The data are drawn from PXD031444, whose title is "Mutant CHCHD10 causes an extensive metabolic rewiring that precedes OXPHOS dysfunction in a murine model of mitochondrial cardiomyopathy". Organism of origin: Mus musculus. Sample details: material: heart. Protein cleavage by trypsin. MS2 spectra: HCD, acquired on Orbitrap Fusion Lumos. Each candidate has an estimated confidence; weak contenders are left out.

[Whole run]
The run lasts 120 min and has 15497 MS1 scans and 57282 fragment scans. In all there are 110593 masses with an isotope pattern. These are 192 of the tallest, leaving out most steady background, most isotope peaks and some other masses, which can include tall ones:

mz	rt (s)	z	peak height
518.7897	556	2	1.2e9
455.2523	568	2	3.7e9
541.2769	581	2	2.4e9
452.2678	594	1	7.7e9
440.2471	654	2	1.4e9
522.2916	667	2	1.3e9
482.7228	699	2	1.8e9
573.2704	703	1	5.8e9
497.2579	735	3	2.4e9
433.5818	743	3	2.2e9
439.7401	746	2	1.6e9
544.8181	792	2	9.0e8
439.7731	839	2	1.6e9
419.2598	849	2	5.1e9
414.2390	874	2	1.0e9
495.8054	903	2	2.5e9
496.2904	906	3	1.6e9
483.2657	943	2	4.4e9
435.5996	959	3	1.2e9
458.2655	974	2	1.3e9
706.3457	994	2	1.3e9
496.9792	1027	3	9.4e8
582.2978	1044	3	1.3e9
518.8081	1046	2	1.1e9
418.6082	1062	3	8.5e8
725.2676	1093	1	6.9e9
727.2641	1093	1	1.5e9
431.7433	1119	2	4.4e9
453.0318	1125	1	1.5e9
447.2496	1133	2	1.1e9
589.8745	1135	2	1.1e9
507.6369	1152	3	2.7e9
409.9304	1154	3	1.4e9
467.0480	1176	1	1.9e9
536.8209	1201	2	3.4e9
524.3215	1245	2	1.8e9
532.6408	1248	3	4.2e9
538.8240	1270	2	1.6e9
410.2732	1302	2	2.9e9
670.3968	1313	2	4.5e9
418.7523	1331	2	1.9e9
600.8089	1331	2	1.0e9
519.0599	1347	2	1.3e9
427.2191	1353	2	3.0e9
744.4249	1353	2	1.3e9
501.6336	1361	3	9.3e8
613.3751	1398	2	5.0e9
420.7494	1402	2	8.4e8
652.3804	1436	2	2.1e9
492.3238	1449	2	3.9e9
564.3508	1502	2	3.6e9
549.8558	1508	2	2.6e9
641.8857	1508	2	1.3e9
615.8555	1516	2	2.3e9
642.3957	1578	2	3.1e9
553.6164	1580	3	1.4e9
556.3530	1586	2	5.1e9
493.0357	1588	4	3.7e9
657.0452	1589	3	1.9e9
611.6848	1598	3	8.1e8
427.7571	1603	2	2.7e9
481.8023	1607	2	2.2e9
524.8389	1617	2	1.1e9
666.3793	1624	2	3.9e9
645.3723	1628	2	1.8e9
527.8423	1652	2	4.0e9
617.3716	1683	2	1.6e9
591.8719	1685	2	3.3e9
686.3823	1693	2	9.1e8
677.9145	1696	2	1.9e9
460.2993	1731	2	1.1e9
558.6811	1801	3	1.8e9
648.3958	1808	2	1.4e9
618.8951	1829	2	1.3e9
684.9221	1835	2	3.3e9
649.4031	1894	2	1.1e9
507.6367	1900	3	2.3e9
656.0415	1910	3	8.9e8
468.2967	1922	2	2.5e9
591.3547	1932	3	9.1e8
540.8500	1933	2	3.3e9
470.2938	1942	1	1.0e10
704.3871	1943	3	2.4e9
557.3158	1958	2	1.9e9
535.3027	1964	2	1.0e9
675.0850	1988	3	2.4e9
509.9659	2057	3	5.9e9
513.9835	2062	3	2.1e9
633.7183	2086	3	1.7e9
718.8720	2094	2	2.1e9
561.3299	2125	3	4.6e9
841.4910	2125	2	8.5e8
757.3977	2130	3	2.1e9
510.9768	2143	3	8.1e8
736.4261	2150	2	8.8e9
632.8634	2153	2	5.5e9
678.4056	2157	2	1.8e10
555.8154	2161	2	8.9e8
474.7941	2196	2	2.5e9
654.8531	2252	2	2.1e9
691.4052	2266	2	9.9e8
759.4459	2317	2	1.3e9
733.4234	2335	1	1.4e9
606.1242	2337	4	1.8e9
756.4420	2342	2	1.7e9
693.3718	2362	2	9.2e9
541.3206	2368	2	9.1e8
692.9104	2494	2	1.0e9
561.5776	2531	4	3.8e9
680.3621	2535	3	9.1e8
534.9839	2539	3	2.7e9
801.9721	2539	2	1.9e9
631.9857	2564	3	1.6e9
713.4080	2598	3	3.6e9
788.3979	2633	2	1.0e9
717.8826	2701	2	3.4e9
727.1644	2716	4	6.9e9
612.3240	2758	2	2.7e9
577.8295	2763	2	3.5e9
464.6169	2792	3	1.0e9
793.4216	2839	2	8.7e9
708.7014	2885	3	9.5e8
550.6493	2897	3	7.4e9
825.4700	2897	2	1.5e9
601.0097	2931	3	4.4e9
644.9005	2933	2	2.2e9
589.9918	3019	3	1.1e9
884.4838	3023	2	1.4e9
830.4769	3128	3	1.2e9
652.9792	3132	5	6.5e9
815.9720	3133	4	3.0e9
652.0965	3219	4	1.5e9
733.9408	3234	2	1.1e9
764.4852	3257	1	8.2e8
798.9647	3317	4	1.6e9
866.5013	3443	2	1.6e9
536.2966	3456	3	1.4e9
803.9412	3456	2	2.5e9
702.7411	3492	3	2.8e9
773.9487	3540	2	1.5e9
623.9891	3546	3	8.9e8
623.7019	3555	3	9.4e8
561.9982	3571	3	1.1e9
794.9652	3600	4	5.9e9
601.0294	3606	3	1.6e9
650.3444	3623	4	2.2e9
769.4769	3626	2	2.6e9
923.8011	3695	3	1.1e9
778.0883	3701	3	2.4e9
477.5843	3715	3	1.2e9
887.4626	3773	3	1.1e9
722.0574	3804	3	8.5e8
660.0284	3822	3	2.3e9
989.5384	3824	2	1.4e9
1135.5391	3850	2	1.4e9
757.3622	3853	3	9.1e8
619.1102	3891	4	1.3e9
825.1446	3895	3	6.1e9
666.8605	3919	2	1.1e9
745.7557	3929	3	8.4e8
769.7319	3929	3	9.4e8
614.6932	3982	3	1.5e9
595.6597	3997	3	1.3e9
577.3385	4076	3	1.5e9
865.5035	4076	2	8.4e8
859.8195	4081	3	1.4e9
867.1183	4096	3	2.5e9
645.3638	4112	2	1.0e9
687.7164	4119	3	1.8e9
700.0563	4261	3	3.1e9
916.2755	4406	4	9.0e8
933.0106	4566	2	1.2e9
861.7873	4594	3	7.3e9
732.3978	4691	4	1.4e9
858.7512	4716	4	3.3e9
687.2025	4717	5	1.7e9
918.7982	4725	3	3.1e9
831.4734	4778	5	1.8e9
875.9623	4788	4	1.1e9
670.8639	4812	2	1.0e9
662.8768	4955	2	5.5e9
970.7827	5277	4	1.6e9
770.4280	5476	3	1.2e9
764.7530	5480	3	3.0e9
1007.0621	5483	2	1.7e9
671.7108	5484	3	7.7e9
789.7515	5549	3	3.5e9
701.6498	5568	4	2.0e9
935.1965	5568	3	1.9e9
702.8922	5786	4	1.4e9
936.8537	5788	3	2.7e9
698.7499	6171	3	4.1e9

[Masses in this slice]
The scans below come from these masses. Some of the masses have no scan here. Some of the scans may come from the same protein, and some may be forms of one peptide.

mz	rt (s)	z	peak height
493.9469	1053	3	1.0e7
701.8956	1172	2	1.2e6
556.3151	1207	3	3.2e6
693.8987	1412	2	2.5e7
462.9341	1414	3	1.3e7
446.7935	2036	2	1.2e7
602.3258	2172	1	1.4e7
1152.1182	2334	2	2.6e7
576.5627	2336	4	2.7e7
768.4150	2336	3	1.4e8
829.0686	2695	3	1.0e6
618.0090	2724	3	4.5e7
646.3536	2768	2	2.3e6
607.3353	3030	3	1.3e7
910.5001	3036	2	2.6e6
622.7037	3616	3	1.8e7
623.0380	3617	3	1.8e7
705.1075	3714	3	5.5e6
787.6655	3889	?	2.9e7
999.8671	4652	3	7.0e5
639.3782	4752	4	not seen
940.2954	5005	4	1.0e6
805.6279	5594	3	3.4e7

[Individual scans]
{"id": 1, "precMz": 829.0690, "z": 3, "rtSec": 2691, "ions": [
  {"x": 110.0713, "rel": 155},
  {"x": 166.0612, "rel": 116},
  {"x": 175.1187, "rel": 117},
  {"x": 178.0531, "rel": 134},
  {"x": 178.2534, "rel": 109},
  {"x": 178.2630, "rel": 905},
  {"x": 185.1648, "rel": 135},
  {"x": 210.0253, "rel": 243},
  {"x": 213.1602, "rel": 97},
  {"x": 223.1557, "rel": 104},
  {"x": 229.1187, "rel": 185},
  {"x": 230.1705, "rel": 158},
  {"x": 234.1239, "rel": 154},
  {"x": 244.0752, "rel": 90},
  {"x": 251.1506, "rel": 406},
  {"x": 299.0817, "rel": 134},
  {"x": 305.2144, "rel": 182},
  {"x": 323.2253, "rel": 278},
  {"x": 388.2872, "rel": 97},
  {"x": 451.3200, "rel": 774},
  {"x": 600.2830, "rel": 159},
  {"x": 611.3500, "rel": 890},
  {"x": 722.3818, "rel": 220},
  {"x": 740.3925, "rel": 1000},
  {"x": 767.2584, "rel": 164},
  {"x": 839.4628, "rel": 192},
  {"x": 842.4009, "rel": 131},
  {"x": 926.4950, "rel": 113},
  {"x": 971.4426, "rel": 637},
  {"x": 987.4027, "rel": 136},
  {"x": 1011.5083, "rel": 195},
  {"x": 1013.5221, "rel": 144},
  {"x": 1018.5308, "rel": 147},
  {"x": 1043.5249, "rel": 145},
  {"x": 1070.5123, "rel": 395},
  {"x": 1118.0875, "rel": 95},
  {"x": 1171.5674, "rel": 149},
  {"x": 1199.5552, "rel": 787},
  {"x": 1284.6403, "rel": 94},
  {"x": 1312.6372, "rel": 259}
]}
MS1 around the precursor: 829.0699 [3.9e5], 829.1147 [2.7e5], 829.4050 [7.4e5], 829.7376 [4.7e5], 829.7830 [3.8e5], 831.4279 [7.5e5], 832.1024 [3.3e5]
Possible identities: {"VLNDRDEEVELC[Carbamidomethyl]SSVEC[Carbamidomethyl]K[TMTpro]": "99%"}
Fragment assignments:
mz,ion
185.1648,a2
213.1602,b2
229.1187,internal EV
305.2144,intact tag
451.3200,y1
600.2830,b10++
611.3500,y2
722.3818,y3-H2O
740.3925,y3
839.4628,y4
842.4009,b7
926.4950,y5
971.4426,b8
1013.5221,y6
1070.5123,b9
1171.5674,a10
1199.5552,b10
1284.6403,a11
1312.6372,b11

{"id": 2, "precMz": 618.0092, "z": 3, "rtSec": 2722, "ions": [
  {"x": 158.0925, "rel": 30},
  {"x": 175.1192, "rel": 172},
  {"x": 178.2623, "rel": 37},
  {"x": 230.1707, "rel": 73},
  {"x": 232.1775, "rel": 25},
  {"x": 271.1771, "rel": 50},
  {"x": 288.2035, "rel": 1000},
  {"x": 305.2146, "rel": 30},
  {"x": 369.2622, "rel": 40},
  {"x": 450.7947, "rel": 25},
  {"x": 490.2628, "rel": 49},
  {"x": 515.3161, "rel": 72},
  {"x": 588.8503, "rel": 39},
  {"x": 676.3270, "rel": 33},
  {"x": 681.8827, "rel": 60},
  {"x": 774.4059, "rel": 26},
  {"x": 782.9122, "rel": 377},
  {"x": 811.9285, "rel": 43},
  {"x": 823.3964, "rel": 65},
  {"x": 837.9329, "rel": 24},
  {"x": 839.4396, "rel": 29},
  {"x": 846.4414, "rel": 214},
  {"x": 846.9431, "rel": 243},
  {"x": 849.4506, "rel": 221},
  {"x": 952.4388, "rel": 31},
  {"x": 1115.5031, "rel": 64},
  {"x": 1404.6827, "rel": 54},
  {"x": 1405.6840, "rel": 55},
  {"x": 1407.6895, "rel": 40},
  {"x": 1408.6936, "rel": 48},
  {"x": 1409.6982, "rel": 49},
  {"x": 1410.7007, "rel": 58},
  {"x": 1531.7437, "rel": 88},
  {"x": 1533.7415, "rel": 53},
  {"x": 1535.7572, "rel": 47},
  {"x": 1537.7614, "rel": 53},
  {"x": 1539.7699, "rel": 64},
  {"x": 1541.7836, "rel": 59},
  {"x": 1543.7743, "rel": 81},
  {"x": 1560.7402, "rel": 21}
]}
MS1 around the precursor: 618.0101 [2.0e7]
Possible identities: {"[TMTpro]-K[TMTpro]YEFGESDLR": "99%"}
Fragment assignments:
mz,ion
158.0925,y1-NH3
175.1192,y1
271.1771,y2-NH3
288.2035,y2
305.2146,intact tag
369.2622,b1++
450.7947,b2++
490.2628,y4
515.3161,b3++
588.8503,b4++
676.3270,y6
681.8827,b6++
774.4059,b8-NH3++
782.9122,b8++
823.3964,y7
952.4388,y8
1115.5031,y9

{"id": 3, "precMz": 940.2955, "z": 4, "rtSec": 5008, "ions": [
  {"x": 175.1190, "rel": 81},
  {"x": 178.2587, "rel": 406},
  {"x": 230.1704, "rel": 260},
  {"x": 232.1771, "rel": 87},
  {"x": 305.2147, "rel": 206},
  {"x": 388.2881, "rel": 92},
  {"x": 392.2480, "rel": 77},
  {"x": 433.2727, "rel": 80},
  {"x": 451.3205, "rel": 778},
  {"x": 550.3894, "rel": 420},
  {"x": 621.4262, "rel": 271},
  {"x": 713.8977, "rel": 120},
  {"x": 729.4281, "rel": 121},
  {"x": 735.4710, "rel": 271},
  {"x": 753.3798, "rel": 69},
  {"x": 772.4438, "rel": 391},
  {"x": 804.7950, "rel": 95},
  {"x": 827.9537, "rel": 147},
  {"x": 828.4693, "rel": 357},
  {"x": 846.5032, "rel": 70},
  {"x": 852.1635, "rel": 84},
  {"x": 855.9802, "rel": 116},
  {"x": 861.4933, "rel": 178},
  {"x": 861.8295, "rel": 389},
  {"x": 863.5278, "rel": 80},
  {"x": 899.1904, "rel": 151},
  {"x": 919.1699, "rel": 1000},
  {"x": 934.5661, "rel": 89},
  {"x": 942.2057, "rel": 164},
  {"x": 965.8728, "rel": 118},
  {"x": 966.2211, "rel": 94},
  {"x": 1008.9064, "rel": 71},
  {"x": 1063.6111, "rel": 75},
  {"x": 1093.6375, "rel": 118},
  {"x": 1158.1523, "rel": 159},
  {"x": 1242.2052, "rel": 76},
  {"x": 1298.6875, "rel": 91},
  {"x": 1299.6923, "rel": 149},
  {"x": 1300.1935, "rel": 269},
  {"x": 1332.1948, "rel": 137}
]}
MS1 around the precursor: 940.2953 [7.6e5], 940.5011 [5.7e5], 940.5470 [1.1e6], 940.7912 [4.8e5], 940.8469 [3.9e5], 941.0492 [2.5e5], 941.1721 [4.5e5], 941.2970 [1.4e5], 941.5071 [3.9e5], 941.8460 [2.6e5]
Possible identities: {"[TMTpro]-QMSVK[TMTpro]EDLDK[TMTpro]VEPAVIEAQNAVK[TMTpro]": "99%"}
Fragment assignments:
mz,ion
305.2147,intact tag
433.2727,b1
451.3205,y1
550.3894,y2
621.4262,y3
713.8977,b7++
729.4281,b11+++
735.4710,y4
772.4438,b12+++
804.7950,b13+++
827.9537,b9++
828.4693,b14+++
846.5032,y5-NH3
861.4933,b15+++
861.8295,b15+++ iso1
863.5278,y5
899.1904,b16+++
934.5661,y6
942.2057,b17+++
1063.6111,y7
1093.6375,b11++
1158.1523,b12++
1242.2052,b14++

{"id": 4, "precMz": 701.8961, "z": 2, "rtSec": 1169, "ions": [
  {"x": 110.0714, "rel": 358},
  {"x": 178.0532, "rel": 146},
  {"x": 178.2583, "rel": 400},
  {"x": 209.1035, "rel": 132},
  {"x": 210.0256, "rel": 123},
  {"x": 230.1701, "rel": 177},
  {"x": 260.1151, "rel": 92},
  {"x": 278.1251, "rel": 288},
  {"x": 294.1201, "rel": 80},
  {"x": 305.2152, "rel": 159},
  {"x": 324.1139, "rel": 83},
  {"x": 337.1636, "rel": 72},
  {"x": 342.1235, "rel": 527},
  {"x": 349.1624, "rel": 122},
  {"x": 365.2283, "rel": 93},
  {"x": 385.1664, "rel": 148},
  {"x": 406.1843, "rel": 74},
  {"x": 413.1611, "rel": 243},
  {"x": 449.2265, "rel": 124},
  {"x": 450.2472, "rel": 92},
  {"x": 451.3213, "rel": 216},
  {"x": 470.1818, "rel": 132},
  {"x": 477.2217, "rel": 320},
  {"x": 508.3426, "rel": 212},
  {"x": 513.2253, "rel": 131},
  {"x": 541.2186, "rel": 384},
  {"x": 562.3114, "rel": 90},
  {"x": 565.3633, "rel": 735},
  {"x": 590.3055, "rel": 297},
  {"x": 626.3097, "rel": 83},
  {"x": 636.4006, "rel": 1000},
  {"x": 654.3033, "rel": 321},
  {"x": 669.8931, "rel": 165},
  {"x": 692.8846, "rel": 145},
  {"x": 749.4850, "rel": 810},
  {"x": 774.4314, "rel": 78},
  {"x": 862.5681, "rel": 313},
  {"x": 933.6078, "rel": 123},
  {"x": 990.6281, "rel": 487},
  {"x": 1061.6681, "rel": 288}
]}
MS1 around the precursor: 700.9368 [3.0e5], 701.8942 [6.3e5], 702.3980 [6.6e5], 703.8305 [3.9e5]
Possible identities: {"M[Oxidation]GHAGAIIAGGK[TMTpro]": "75%", "MGH[Oxidation]AGAIIAGGK[TMTpro]": "25%"}
Fragment assignments, taking the likeliest candidate:
mz,ion
110.0714,immonium H
209.1035,internal HA
278.1251,b3-CH4SO
305.2152,intact tag
324.1139,b3-H2O
337.1636,internal HAGA
342.1235,b3
349.1624,b4-CH4SO
385.1664,a4
406.1843,b5-CH4SO
413.1611,b4
451.3213,y1
470.1818,b5
477.2217,b6-CH4SO
508.3426,y2
513.2253,a6
541.2186,b6
565.3633,y3
590.3055,b7-CH4SO
626.3097,a7
636.4006,y4
654.3033,b7
669.8931,prec-CH4SO++
692.8846,prec-H2O++
749.4850,y5
774.4314,b9-CH4SO
862.5681,y6
933.6078,y7
990.6281,y8
1061.6681,y9

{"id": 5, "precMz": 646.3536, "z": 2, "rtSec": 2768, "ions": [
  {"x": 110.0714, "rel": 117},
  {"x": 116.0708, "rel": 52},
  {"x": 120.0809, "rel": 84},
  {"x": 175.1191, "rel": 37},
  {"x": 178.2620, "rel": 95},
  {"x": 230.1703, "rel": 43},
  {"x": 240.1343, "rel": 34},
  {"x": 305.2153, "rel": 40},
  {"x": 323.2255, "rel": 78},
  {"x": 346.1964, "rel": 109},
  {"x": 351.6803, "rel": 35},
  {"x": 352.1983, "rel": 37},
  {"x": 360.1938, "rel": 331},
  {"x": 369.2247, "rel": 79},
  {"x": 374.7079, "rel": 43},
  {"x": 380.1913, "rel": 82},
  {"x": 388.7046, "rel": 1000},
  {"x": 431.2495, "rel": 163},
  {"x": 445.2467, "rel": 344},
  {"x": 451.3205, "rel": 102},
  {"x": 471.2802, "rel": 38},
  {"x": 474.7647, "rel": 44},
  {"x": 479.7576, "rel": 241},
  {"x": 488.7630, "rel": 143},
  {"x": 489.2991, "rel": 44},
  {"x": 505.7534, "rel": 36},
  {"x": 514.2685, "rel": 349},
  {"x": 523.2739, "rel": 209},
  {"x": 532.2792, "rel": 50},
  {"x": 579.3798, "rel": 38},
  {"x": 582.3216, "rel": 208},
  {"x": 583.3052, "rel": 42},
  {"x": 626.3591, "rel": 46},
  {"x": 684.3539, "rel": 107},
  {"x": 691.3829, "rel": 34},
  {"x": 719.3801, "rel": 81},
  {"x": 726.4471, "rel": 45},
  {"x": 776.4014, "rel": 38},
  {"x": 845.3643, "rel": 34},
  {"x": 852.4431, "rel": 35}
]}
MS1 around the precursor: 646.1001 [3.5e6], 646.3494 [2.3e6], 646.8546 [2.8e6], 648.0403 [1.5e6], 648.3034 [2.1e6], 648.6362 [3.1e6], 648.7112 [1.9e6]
Possible identities: {"[TMTpro]-YNHGLSSLP": "99%"}
Fragment assignments:
mz,ion
110.0714,immonium H
116.0708,y1
305.2153,intact tag
380.1913,b4-NH3++
388.7046,b4++
445.2467,b5++
479.7576,b6-H2O++
488.7630,b6++
523.2739,b7-H2O++
532.2792,b7++
582.3216,b2
691.3829,a3
719.3801,b3
776.4014,b4

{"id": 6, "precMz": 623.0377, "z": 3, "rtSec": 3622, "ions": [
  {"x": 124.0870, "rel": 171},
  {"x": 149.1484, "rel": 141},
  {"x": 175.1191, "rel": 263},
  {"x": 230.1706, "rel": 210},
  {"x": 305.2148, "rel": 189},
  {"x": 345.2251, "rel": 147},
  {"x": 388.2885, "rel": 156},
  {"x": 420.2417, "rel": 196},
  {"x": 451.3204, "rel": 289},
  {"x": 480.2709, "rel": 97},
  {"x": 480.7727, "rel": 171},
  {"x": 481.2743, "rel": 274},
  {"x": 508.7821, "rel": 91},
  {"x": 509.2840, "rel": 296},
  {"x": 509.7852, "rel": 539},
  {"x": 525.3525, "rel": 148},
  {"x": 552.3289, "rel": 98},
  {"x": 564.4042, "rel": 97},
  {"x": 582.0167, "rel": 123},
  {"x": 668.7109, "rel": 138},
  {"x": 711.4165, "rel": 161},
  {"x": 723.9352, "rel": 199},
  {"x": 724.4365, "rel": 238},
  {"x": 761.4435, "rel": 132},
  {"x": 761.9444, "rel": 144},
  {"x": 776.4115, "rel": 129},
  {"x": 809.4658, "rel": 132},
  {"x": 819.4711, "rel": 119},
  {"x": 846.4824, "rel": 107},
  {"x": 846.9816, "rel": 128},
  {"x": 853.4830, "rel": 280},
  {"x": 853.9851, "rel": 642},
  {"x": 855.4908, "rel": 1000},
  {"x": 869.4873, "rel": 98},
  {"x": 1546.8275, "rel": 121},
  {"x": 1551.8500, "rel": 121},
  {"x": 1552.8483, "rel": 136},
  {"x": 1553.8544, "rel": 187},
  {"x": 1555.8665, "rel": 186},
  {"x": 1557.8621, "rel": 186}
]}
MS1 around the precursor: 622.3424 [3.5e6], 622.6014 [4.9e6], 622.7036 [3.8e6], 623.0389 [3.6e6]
Possible identities: {"[TMTpro]-DLENLK[TMTpro]AEVAR as its M+1 isotope": "55%"}
Fragment assignments:
mz,ion
175.1191,y1
305.2148,intact tag
345.2251,y3
420.2417,b1
723.9352,y10++
724.4365,y10++ iso1
761.4435,b8++
761.9444,b8++ iso1
776.4115,b4

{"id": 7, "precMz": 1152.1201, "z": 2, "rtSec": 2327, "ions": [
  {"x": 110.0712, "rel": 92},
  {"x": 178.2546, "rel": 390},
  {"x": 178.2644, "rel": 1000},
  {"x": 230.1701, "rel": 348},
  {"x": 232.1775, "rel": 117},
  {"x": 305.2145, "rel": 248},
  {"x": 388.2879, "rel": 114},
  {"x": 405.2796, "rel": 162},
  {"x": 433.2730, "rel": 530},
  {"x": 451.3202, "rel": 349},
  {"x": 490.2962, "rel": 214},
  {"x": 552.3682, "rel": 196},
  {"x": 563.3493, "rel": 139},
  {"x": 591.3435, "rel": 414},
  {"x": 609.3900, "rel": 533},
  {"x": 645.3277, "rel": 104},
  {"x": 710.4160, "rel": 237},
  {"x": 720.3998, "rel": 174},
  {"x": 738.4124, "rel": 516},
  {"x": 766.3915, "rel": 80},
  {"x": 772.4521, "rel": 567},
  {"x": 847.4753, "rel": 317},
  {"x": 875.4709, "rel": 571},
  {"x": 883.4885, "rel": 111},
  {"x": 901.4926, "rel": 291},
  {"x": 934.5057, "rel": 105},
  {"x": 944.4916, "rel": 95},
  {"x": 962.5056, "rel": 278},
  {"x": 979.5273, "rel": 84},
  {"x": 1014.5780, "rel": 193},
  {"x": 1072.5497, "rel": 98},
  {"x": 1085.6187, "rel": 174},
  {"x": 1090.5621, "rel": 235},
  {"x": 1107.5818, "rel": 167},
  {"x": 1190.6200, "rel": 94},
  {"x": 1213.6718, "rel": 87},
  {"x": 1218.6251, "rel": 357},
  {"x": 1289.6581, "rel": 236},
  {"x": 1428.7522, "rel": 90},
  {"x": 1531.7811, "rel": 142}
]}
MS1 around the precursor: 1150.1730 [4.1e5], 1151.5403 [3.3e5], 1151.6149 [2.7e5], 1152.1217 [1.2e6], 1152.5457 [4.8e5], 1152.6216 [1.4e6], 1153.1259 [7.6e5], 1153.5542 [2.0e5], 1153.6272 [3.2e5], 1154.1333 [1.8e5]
Possible identities: {"[TMTpro]-QGTFHSQQALEYGTK[TMTpro]": "99%"}
Fragment assignments:
mz,ion
110.0712,immonium H
305.2145,intact tag
405.2796,a1
433.2730,b1
451.3202,y1
490.2962,b2
552.3682,y2
563.3493,a3
591.3435,b3
609.3900,y3
645.3277,b9++
710.4160,a4
720.3998,b4-H2O
738.4124,b4
766.3915,b11++
772.4521,y4
847.4753,a5
875.4709,b5
883.4885,y5-H2O
901.4926,y5
934.5057,a6
944.4916,b6-H2O
962.5056,b6
1014.5780,y6
1072.5497,b7-H2O
1085.6187,y7
1090.5621,b7
1190.6200,a8
1213.6718,y8
1218.6251,b8
1289.6581,b9
1428.7522,y10
1531.7811,b11

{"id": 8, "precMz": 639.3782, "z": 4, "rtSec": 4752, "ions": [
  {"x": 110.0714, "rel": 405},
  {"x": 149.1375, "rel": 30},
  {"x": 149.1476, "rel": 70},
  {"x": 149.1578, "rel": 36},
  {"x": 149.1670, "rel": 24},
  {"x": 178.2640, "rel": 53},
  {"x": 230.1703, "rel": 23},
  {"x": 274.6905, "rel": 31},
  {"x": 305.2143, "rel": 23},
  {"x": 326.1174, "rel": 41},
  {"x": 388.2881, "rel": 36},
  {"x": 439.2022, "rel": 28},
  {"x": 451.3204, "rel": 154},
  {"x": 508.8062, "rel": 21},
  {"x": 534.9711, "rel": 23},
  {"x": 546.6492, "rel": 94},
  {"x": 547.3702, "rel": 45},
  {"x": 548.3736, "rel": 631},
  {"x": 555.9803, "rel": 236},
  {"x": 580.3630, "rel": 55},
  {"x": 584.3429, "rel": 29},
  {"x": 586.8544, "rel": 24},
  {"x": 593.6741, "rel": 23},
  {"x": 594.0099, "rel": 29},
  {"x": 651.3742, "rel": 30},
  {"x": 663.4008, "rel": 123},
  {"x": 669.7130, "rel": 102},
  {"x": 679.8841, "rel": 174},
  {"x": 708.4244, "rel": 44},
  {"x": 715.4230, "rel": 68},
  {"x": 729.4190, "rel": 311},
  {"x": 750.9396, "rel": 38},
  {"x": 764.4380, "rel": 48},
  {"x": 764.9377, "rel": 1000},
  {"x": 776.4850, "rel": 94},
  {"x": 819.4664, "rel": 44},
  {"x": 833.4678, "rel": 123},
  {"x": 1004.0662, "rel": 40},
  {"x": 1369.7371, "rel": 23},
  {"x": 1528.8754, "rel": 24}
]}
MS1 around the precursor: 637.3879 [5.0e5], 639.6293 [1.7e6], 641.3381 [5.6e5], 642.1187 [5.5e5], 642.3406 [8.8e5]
Possible identities: {"[TMTpro]-ALERLEGVEGVAHIIDPK[TMTpro]": "99%"}
Fragment assignments:
mz,ion
110.0714,immonium H
274.6905,y2++
305.2143,intact tag
451.3204,y1
508.8062,b6++
548.3736,y2
555.9803,b13+++
586.8544,b8++
593.6741,b14+++
594.0099,b14+++ iso1
651.3742,b9++
663.4008,y3
669.7130,b16+++
679.8841,b10++
729.4190,b11++
764.9377,b12++
776.4850,y4
833.4678,b13++
1004.0662,b16++
1528.8754,b12

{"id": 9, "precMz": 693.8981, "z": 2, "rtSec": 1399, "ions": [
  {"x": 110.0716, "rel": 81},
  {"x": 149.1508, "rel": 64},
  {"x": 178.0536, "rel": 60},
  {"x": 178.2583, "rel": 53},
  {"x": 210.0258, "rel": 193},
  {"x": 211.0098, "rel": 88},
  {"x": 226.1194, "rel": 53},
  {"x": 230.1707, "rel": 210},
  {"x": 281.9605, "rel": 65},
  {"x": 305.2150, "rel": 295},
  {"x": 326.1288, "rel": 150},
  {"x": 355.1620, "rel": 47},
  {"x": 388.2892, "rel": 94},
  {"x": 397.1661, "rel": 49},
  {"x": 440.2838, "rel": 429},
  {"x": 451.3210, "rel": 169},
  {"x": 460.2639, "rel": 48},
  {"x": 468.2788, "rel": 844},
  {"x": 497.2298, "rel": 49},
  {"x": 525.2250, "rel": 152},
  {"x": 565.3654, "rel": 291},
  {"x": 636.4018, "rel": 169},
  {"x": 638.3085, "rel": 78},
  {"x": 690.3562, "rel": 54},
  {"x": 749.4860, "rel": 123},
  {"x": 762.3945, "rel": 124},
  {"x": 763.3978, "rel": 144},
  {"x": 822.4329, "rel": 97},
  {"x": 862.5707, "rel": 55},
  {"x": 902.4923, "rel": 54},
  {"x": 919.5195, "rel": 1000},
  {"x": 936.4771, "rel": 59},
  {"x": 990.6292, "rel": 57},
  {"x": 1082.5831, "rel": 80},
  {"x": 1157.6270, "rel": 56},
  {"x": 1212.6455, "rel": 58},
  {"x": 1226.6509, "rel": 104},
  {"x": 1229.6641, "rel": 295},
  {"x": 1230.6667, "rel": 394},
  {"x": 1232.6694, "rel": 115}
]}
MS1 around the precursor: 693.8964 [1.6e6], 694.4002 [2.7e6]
Possible identities: {"MGHAGAIIAGGK[TMTpro]": "99%"}
Fragment assignments:
mz,ion
110.0716,immonium H
305.2150,intact tag
326.1288,b3
397.1661,b4
451.3210,y1
497.2298,a6
525.2250,b6
565.3654,y3
636.4018,y4
638.3085,b7
749.4860,y5
822.4329,b9
862.5707,y6
936.4771,b11
990.6292,y8

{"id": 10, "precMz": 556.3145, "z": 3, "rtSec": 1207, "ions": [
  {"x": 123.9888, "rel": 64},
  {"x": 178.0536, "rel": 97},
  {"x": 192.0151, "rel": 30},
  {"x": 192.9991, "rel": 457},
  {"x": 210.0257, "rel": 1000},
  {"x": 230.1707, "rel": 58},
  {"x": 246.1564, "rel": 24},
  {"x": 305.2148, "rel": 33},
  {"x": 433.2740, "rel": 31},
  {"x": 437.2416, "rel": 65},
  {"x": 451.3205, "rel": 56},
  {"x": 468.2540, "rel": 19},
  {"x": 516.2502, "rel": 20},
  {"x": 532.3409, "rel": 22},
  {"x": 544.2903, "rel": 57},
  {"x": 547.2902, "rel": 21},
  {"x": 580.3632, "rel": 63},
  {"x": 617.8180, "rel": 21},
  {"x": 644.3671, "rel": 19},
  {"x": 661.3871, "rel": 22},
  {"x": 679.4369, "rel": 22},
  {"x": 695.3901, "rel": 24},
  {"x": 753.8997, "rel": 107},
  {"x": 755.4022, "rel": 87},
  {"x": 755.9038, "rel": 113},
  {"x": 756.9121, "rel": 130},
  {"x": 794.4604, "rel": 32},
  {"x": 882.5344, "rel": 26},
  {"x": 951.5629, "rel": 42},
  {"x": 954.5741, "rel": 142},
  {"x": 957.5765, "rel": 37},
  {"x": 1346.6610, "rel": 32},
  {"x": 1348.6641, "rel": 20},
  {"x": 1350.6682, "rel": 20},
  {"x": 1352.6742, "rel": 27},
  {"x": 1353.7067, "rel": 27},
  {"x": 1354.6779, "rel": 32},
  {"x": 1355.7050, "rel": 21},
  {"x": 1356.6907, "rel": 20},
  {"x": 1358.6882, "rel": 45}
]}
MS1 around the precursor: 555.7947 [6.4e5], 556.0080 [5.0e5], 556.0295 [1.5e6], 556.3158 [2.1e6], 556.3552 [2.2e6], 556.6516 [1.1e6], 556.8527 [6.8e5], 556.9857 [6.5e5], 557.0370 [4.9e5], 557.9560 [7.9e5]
Possible identities: {"[TMTpro]-AERPDVDEK[TMTpro]": "90%"}
Fragment assignments:
mz,ion
305.2148,intact tag
437.2416,b5++
451.3205,y1
544.2903,b7++
580.3632,y2
644.3671,b3-NH3
695.3901,y3
794.4604,y4

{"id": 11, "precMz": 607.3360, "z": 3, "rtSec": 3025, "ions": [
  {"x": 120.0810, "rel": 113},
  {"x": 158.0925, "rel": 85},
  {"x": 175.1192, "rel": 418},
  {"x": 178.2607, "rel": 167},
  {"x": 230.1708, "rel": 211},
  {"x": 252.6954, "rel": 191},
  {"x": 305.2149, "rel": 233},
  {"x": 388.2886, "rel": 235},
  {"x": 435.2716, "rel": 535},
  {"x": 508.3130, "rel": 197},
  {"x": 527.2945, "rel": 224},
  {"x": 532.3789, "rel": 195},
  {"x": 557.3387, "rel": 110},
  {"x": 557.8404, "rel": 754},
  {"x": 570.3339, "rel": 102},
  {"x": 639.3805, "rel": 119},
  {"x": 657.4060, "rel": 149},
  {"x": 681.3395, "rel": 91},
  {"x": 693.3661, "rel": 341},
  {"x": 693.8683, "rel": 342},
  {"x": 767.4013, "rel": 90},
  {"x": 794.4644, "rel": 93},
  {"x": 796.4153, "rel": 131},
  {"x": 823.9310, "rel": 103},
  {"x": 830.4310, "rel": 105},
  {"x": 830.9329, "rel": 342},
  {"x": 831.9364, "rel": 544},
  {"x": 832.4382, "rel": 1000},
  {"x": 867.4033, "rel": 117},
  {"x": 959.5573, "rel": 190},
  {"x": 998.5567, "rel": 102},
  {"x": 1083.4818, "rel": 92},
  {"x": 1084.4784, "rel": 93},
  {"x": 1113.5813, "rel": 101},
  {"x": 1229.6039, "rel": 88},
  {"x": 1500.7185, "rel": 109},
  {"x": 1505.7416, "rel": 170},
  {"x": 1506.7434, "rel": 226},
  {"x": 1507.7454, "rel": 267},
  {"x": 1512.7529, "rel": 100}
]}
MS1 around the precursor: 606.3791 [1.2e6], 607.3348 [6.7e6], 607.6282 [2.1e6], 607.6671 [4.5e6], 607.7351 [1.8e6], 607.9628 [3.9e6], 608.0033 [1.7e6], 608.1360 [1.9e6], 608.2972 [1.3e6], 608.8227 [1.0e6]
Possible identities: {"[TMTpro]-K[TMTpro]SEGEMDFLR": "99%"}
Fragment assignments:
mz,ion
120.0810,immonium F
158.0925,y1-NH3
175.1192,y1
305.2149,intact tag
435.2716,y3
570.3339,b5++
681.3395,y5
693.3661,b7++
693.8683,b7++ iso1
867.4033,y7
1083.4818,y9
1084.4784,y9 iso1

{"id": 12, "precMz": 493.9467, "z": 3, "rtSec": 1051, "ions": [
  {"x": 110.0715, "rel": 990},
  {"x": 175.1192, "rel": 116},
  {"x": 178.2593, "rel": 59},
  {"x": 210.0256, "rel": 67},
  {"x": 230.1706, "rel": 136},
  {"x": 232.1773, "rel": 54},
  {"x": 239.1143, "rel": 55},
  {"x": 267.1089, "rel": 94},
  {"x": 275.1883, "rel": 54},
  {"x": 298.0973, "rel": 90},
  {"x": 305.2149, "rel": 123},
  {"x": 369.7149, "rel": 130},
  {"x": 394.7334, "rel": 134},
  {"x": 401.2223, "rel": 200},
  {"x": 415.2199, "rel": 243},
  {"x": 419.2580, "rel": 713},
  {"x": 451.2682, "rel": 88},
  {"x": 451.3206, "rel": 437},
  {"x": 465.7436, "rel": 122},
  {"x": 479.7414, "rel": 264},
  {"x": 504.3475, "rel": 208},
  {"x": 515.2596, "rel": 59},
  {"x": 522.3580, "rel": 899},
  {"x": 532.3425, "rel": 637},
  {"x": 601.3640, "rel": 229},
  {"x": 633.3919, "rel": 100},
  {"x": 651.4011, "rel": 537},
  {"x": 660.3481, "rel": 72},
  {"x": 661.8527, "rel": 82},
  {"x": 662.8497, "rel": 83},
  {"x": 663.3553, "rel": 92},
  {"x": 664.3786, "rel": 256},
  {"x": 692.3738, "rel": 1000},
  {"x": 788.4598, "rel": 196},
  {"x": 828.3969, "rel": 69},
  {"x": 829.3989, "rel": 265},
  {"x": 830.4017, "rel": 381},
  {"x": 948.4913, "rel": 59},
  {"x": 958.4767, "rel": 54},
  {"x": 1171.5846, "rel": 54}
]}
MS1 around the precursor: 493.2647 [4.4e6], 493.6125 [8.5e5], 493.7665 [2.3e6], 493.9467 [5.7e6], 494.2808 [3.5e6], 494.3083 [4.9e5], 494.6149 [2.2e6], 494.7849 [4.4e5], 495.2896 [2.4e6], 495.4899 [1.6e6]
Possible identities: {"[TMTpro]-NIC[Carbamidomethyl]HEAK[TMTpro]": "99%"}
Fragment assignments:
mz,ion
110.0715,immonium H
239.1143,internal HE-CO
267.1089,internal HE
298.0973,internal C[Carbamidomethyl]H
305.2149,intact tag
394.7334,y4++
415.2199,b4++
419.2580,b1
451.3206,y1
465.7436,y5-H2O++
479.7414,b5++
504.3475,a2
515.2596,b6++
522.3580,y2
532.3425,b2
633.3919,y3-H2O
651.4011,y3
664.3786,a3
692.3738,b3
788.4598,y4
948.4913,y5
958.4767,b5

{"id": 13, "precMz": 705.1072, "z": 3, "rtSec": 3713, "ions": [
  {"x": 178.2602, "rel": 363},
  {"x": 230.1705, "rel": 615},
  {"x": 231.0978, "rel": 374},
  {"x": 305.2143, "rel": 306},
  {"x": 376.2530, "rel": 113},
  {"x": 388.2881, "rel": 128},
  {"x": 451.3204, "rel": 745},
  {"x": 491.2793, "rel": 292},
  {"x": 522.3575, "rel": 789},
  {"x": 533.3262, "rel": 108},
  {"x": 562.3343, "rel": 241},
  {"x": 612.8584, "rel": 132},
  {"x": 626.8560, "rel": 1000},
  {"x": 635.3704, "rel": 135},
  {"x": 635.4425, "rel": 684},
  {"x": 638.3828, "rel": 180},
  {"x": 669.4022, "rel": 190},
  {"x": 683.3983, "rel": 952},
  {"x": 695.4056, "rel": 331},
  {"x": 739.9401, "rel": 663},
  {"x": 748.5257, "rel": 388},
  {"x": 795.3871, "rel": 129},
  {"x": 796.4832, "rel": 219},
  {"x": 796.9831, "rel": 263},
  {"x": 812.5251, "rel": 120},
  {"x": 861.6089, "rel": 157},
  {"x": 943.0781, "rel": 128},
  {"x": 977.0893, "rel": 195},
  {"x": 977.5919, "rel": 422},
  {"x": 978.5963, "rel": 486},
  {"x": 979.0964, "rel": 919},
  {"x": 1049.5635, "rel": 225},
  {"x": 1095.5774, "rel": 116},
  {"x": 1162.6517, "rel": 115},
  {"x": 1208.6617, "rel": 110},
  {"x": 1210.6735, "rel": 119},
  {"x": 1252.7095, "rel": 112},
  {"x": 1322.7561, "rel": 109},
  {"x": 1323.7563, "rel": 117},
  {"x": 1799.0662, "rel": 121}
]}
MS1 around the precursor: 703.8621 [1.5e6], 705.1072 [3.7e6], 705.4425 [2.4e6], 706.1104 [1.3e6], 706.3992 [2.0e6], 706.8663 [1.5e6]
Possible identities: {"[TMTpro]-ADK[TMTpro]AEEIIIAK[TMTpro]": "99%"}
Fragment assignments:
mz,ion
305.2143,intact tag
376.2530,b1
451.3204,y1
491.2793,b2
522.3575,y2
562.3343,b5++
626.8560,b6++
635.4425,y3
683.3983,b7++
739.9401,b8++
748.5257,y4
796.4832,b9++
796.9831,b9++ iso1
861.6089,y5
977.5919,b4-NH3
978.5963,b4-NH3 iso1
1252.7095,b6

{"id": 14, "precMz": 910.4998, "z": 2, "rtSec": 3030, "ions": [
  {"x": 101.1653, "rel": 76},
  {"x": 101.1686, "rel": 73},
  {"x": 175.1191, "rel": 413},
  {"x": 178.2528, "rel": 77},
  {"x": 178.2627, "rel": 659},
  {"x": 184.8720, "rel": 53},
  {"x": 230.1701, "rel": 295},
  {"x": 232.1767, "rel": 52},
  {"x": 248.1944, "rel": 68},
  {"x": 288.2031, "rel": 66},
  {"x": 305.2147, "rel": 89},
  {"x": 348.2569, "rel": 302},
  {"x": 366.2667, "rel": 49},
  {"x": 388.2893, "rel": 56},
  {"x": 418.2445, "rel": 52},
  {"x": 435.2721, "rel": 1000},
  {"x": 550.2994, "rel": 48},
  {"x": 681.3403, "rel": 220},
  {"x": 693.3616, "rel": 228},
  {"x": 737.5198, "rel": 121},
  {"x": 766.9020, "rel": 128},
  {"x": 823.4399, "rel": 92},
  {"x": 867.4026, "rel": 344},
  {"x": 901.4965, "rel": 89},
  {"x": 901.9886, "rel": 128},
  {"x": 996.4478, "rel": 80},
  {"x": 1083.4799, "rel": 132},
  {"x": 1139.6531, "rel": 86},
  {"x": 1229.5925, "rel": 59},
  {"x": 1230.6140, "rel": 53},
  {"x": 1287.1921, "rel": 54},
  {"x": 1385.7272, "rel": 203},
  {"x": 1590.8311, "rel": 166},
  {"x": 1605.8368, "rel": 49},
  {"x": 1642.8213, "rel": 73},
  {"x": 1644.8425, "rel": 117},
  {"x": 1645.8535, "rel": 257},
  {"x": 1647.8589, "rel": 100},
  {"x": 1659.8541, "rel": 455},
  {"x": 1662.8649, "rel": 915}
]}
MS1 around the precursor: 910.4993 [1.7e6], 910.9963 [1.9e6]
The same neutral mass as scan 11, in a different charge state and at about the same time. Shared peaks include that scan's b7++, y1, y3, y5, y7 and y9.
Possible identities: {"[TMTpro]-K[TMTpro]SEGEMDFLR": "99%"}
Fragment assignments:
mz,ion
175.1191,y1
288.2031,y2
305.2147,intact tag
418.2445,y3-NH3
435.2721,y3
550.2994,y4
681.3403,y5
693.3616,b7++
737.5198,b1
766.9020,b8++
823.4399,b9++
867.4026,y7
901.4965,prec-H2O++
901.9886,prec-NH3++
996.4478,y8
1083.4799,y9
1139.6531,b5
1385.7272,b7

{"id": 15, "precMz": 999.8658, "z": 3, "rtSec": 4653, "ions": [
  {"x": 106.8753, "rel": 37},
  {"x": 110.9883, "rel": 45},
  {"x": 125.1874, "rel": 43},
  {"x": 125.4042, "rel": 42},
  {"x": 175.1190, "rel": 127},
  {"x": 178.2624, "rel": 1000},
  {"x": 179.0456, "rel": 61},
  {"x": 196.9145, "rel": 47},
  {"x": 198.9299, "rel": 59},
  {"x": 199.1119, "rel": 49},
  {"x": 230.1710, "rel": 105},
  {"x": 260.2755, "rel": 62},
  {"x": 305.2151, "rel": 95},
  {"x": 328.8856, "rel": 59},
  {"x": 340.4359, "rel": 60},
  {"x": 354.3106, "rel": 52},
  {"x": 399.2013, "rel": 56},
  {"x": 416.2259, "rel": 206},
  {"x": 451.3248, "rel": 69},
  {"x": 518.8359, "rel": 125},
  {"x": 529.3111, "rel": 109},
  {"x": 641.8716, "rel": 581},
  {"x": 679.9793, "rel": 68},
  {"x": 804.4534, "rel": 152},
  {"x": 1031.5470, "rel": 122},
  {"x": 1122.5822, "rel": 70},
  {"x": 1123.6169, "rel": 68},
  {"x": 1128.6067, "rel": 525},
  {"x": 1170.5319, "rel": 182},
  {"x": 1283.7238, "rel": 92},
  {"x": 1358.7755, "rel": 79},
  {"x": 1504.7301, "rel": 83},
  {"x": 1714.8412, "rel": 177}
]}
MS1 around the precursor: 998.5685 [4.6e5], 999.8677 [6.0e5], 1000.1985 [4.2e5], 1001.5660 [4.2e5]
Possible identities: {"[TMTpro]-K[TMTpro]GLEMDPIDC[Carbamidomethyl]TPPEYILPGSR as its M+1 isotope": "90%"}
Fragment assignments:
mz,ion
175.1190,y1
305.2151,intact tag
399.2013,y4-NH3
416.2259,y4
518.8359,b4++
529.3111,y5
641.8716,b6++
804.4534,b9++
1031.5470,y9
1128.6067,y10
1714.8412,y15

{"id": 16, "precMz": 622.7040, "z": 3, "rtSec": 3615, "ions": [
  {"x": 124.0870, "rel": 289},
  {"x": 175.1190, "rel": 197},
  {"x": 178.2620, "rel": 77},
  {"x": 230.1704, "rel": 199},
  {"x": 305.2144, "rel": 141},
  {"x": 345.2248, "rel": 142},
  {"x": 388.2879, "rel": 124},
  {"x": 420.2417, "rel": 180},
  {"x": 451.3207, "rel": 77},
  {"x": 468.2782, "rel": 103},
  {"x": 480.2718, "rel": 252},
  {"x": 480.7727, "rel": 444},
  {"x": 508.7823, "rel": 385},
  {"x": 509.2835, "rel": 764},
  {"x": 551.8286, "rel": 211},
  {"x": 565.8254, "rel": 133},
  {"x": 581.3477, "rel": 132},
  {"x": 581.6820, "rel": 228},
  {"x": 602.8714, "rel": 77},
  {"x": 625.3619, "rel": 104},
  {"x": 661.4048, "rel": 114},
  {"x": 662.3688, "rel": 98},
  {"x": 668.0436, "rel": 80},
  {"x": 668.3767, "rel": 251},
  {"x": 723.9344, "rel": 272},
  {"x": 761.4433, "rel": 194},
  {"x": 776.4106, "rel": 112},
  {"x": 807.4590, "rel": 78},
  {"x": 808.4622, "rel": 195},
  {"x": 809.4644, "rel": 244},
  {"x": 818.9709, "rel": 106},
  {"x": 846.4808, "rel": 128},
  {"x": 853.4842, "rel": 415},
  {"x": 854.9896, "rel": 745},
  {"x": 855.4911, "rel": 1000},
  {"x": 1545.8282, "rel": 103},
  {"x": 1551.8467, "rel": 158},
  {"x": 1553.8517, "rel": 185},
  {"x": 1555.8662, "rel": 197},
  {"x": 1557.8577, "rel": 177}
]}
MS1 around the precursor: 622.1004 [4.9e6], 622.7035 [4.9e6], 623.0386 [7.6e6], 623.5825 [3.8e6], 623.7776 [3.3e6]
Possible identities: {"[TMTpro]-DLENLK[TMTpro]AEVAR": "99%"}
Fragment assignments:
mz,ion
175.1190,y1
305.2144,intact tag
345.2248,y3
420.2417,b1
602.8714,y8++
661.4048,b6++
662.3688,b3
723.9344,y10++
761.4433,b8++
776.4106,b4

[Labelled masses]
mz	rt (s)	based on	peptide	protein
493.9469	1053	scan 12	[TMTpro]-NIC[Carbamidomethyl]HEAK[TMTpro]	Cluh
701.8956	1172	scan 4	M[Oxidation]GHAGAIIAGGK[TMTpro] (site uncertain)	Suclg1
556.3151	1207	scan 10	[TMTpro]-AERPDVDEK[TMTpro]	Dync1h1
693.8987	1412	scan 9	MGHAGAIIAGGK[TMTpro]	Suclg1
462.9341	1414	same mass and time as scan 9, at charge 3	MGHAGAIIAGGK[TMTpro]	Suclg1
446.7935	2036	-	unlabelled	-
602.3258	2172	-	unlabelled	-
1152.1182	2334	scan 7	[TMTpro]-QGTFHSQQALEYGTK[TMTpro]	Suclg1
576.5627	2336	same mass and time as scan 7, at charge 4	[TMTpro]-QGTFHSQQALEYGTK[TMTpro]	Suclg1
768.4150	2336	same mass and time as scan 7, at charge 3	[TMTpro]-QGTFHSQQALEYGTK[TMTpro]	Suclg1
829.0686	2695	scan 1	VLNDRDEEVELC[Carbamidomethyl]SSVEC[Carbamidomethyl]K[TMTpro]	Cluh
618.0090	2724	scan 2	[TMTpro]-K[TMTpro]YEFGESDLR	Dync1h1
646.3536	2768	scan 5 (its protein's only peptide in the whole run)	[TMTpro]-YNHGLSSLP	Chchd10 (rests on one peptide)
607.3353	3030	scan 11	[TMTpro]-K[TMTpro]SEGEMDFLR	Eif3l
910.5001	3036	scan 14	[TMTpro]-K[TMTpro]SEGEMDFLR	Eif3l
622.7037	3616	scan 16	[TMTpro]-DLENLK[TMTpro]AEVAR	Cluh
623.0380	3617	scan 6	[TMTpro]-DLENLK[TMTpro]AEVAR as its M+1 isotope (uncertain)	Cluh, if the peptide is right
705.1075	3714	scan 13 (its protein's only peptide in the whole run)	[TMTpro]-ADK[TMTpro]AEEIIIAK[TMTpro]	Tbce (rests on one peptide)
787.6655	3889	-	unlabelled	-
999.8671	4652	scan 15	[TMTpro]-K[TMTpro]GLEMDPIDC[Carbamidomethyl]TPPEYILPGSR as its M+1 isotope	Cluh
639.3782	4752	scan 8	[TMTpro]-ALERLEGVEGVAHIIDPK[TMTpro]	Dync1h1
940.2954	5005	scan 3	[TMTpro]-QMSVK[TMTpro]EDLDK[TMTpro]VEPAVIEAQNAVK[TMTpro]	Dync1h1
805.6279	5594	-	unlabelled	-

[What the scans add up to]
- Scans 1, 12, 15 and 16: 4 peptides of Clustered mitochondria protein homolog (Cluh, Q5SW19). These scans cover residues 175-195, 535-552, 899-905 and 1254-1264 of its 1315 residues. Scan 6 may belong here too.
- Scans 2, 3, 8 and 10: 4 peptides of Cytoplasmic dynein 1 heavy chain 1 (Dync1h1, Q9JHU4). These scans cover residues 2238-2255, 3273-3295, 3717-3725 and 4202-4211 of its 4644 residues.
- Scans 4, 7 and 9: 2 peptides of Succinate--CoA ligase [ADP/GDP-forming] subunit alpha, mitochondrial (Suclg1, Q9WUM5). These scans cover residues 67-81 and 297-308 of its 346 residues.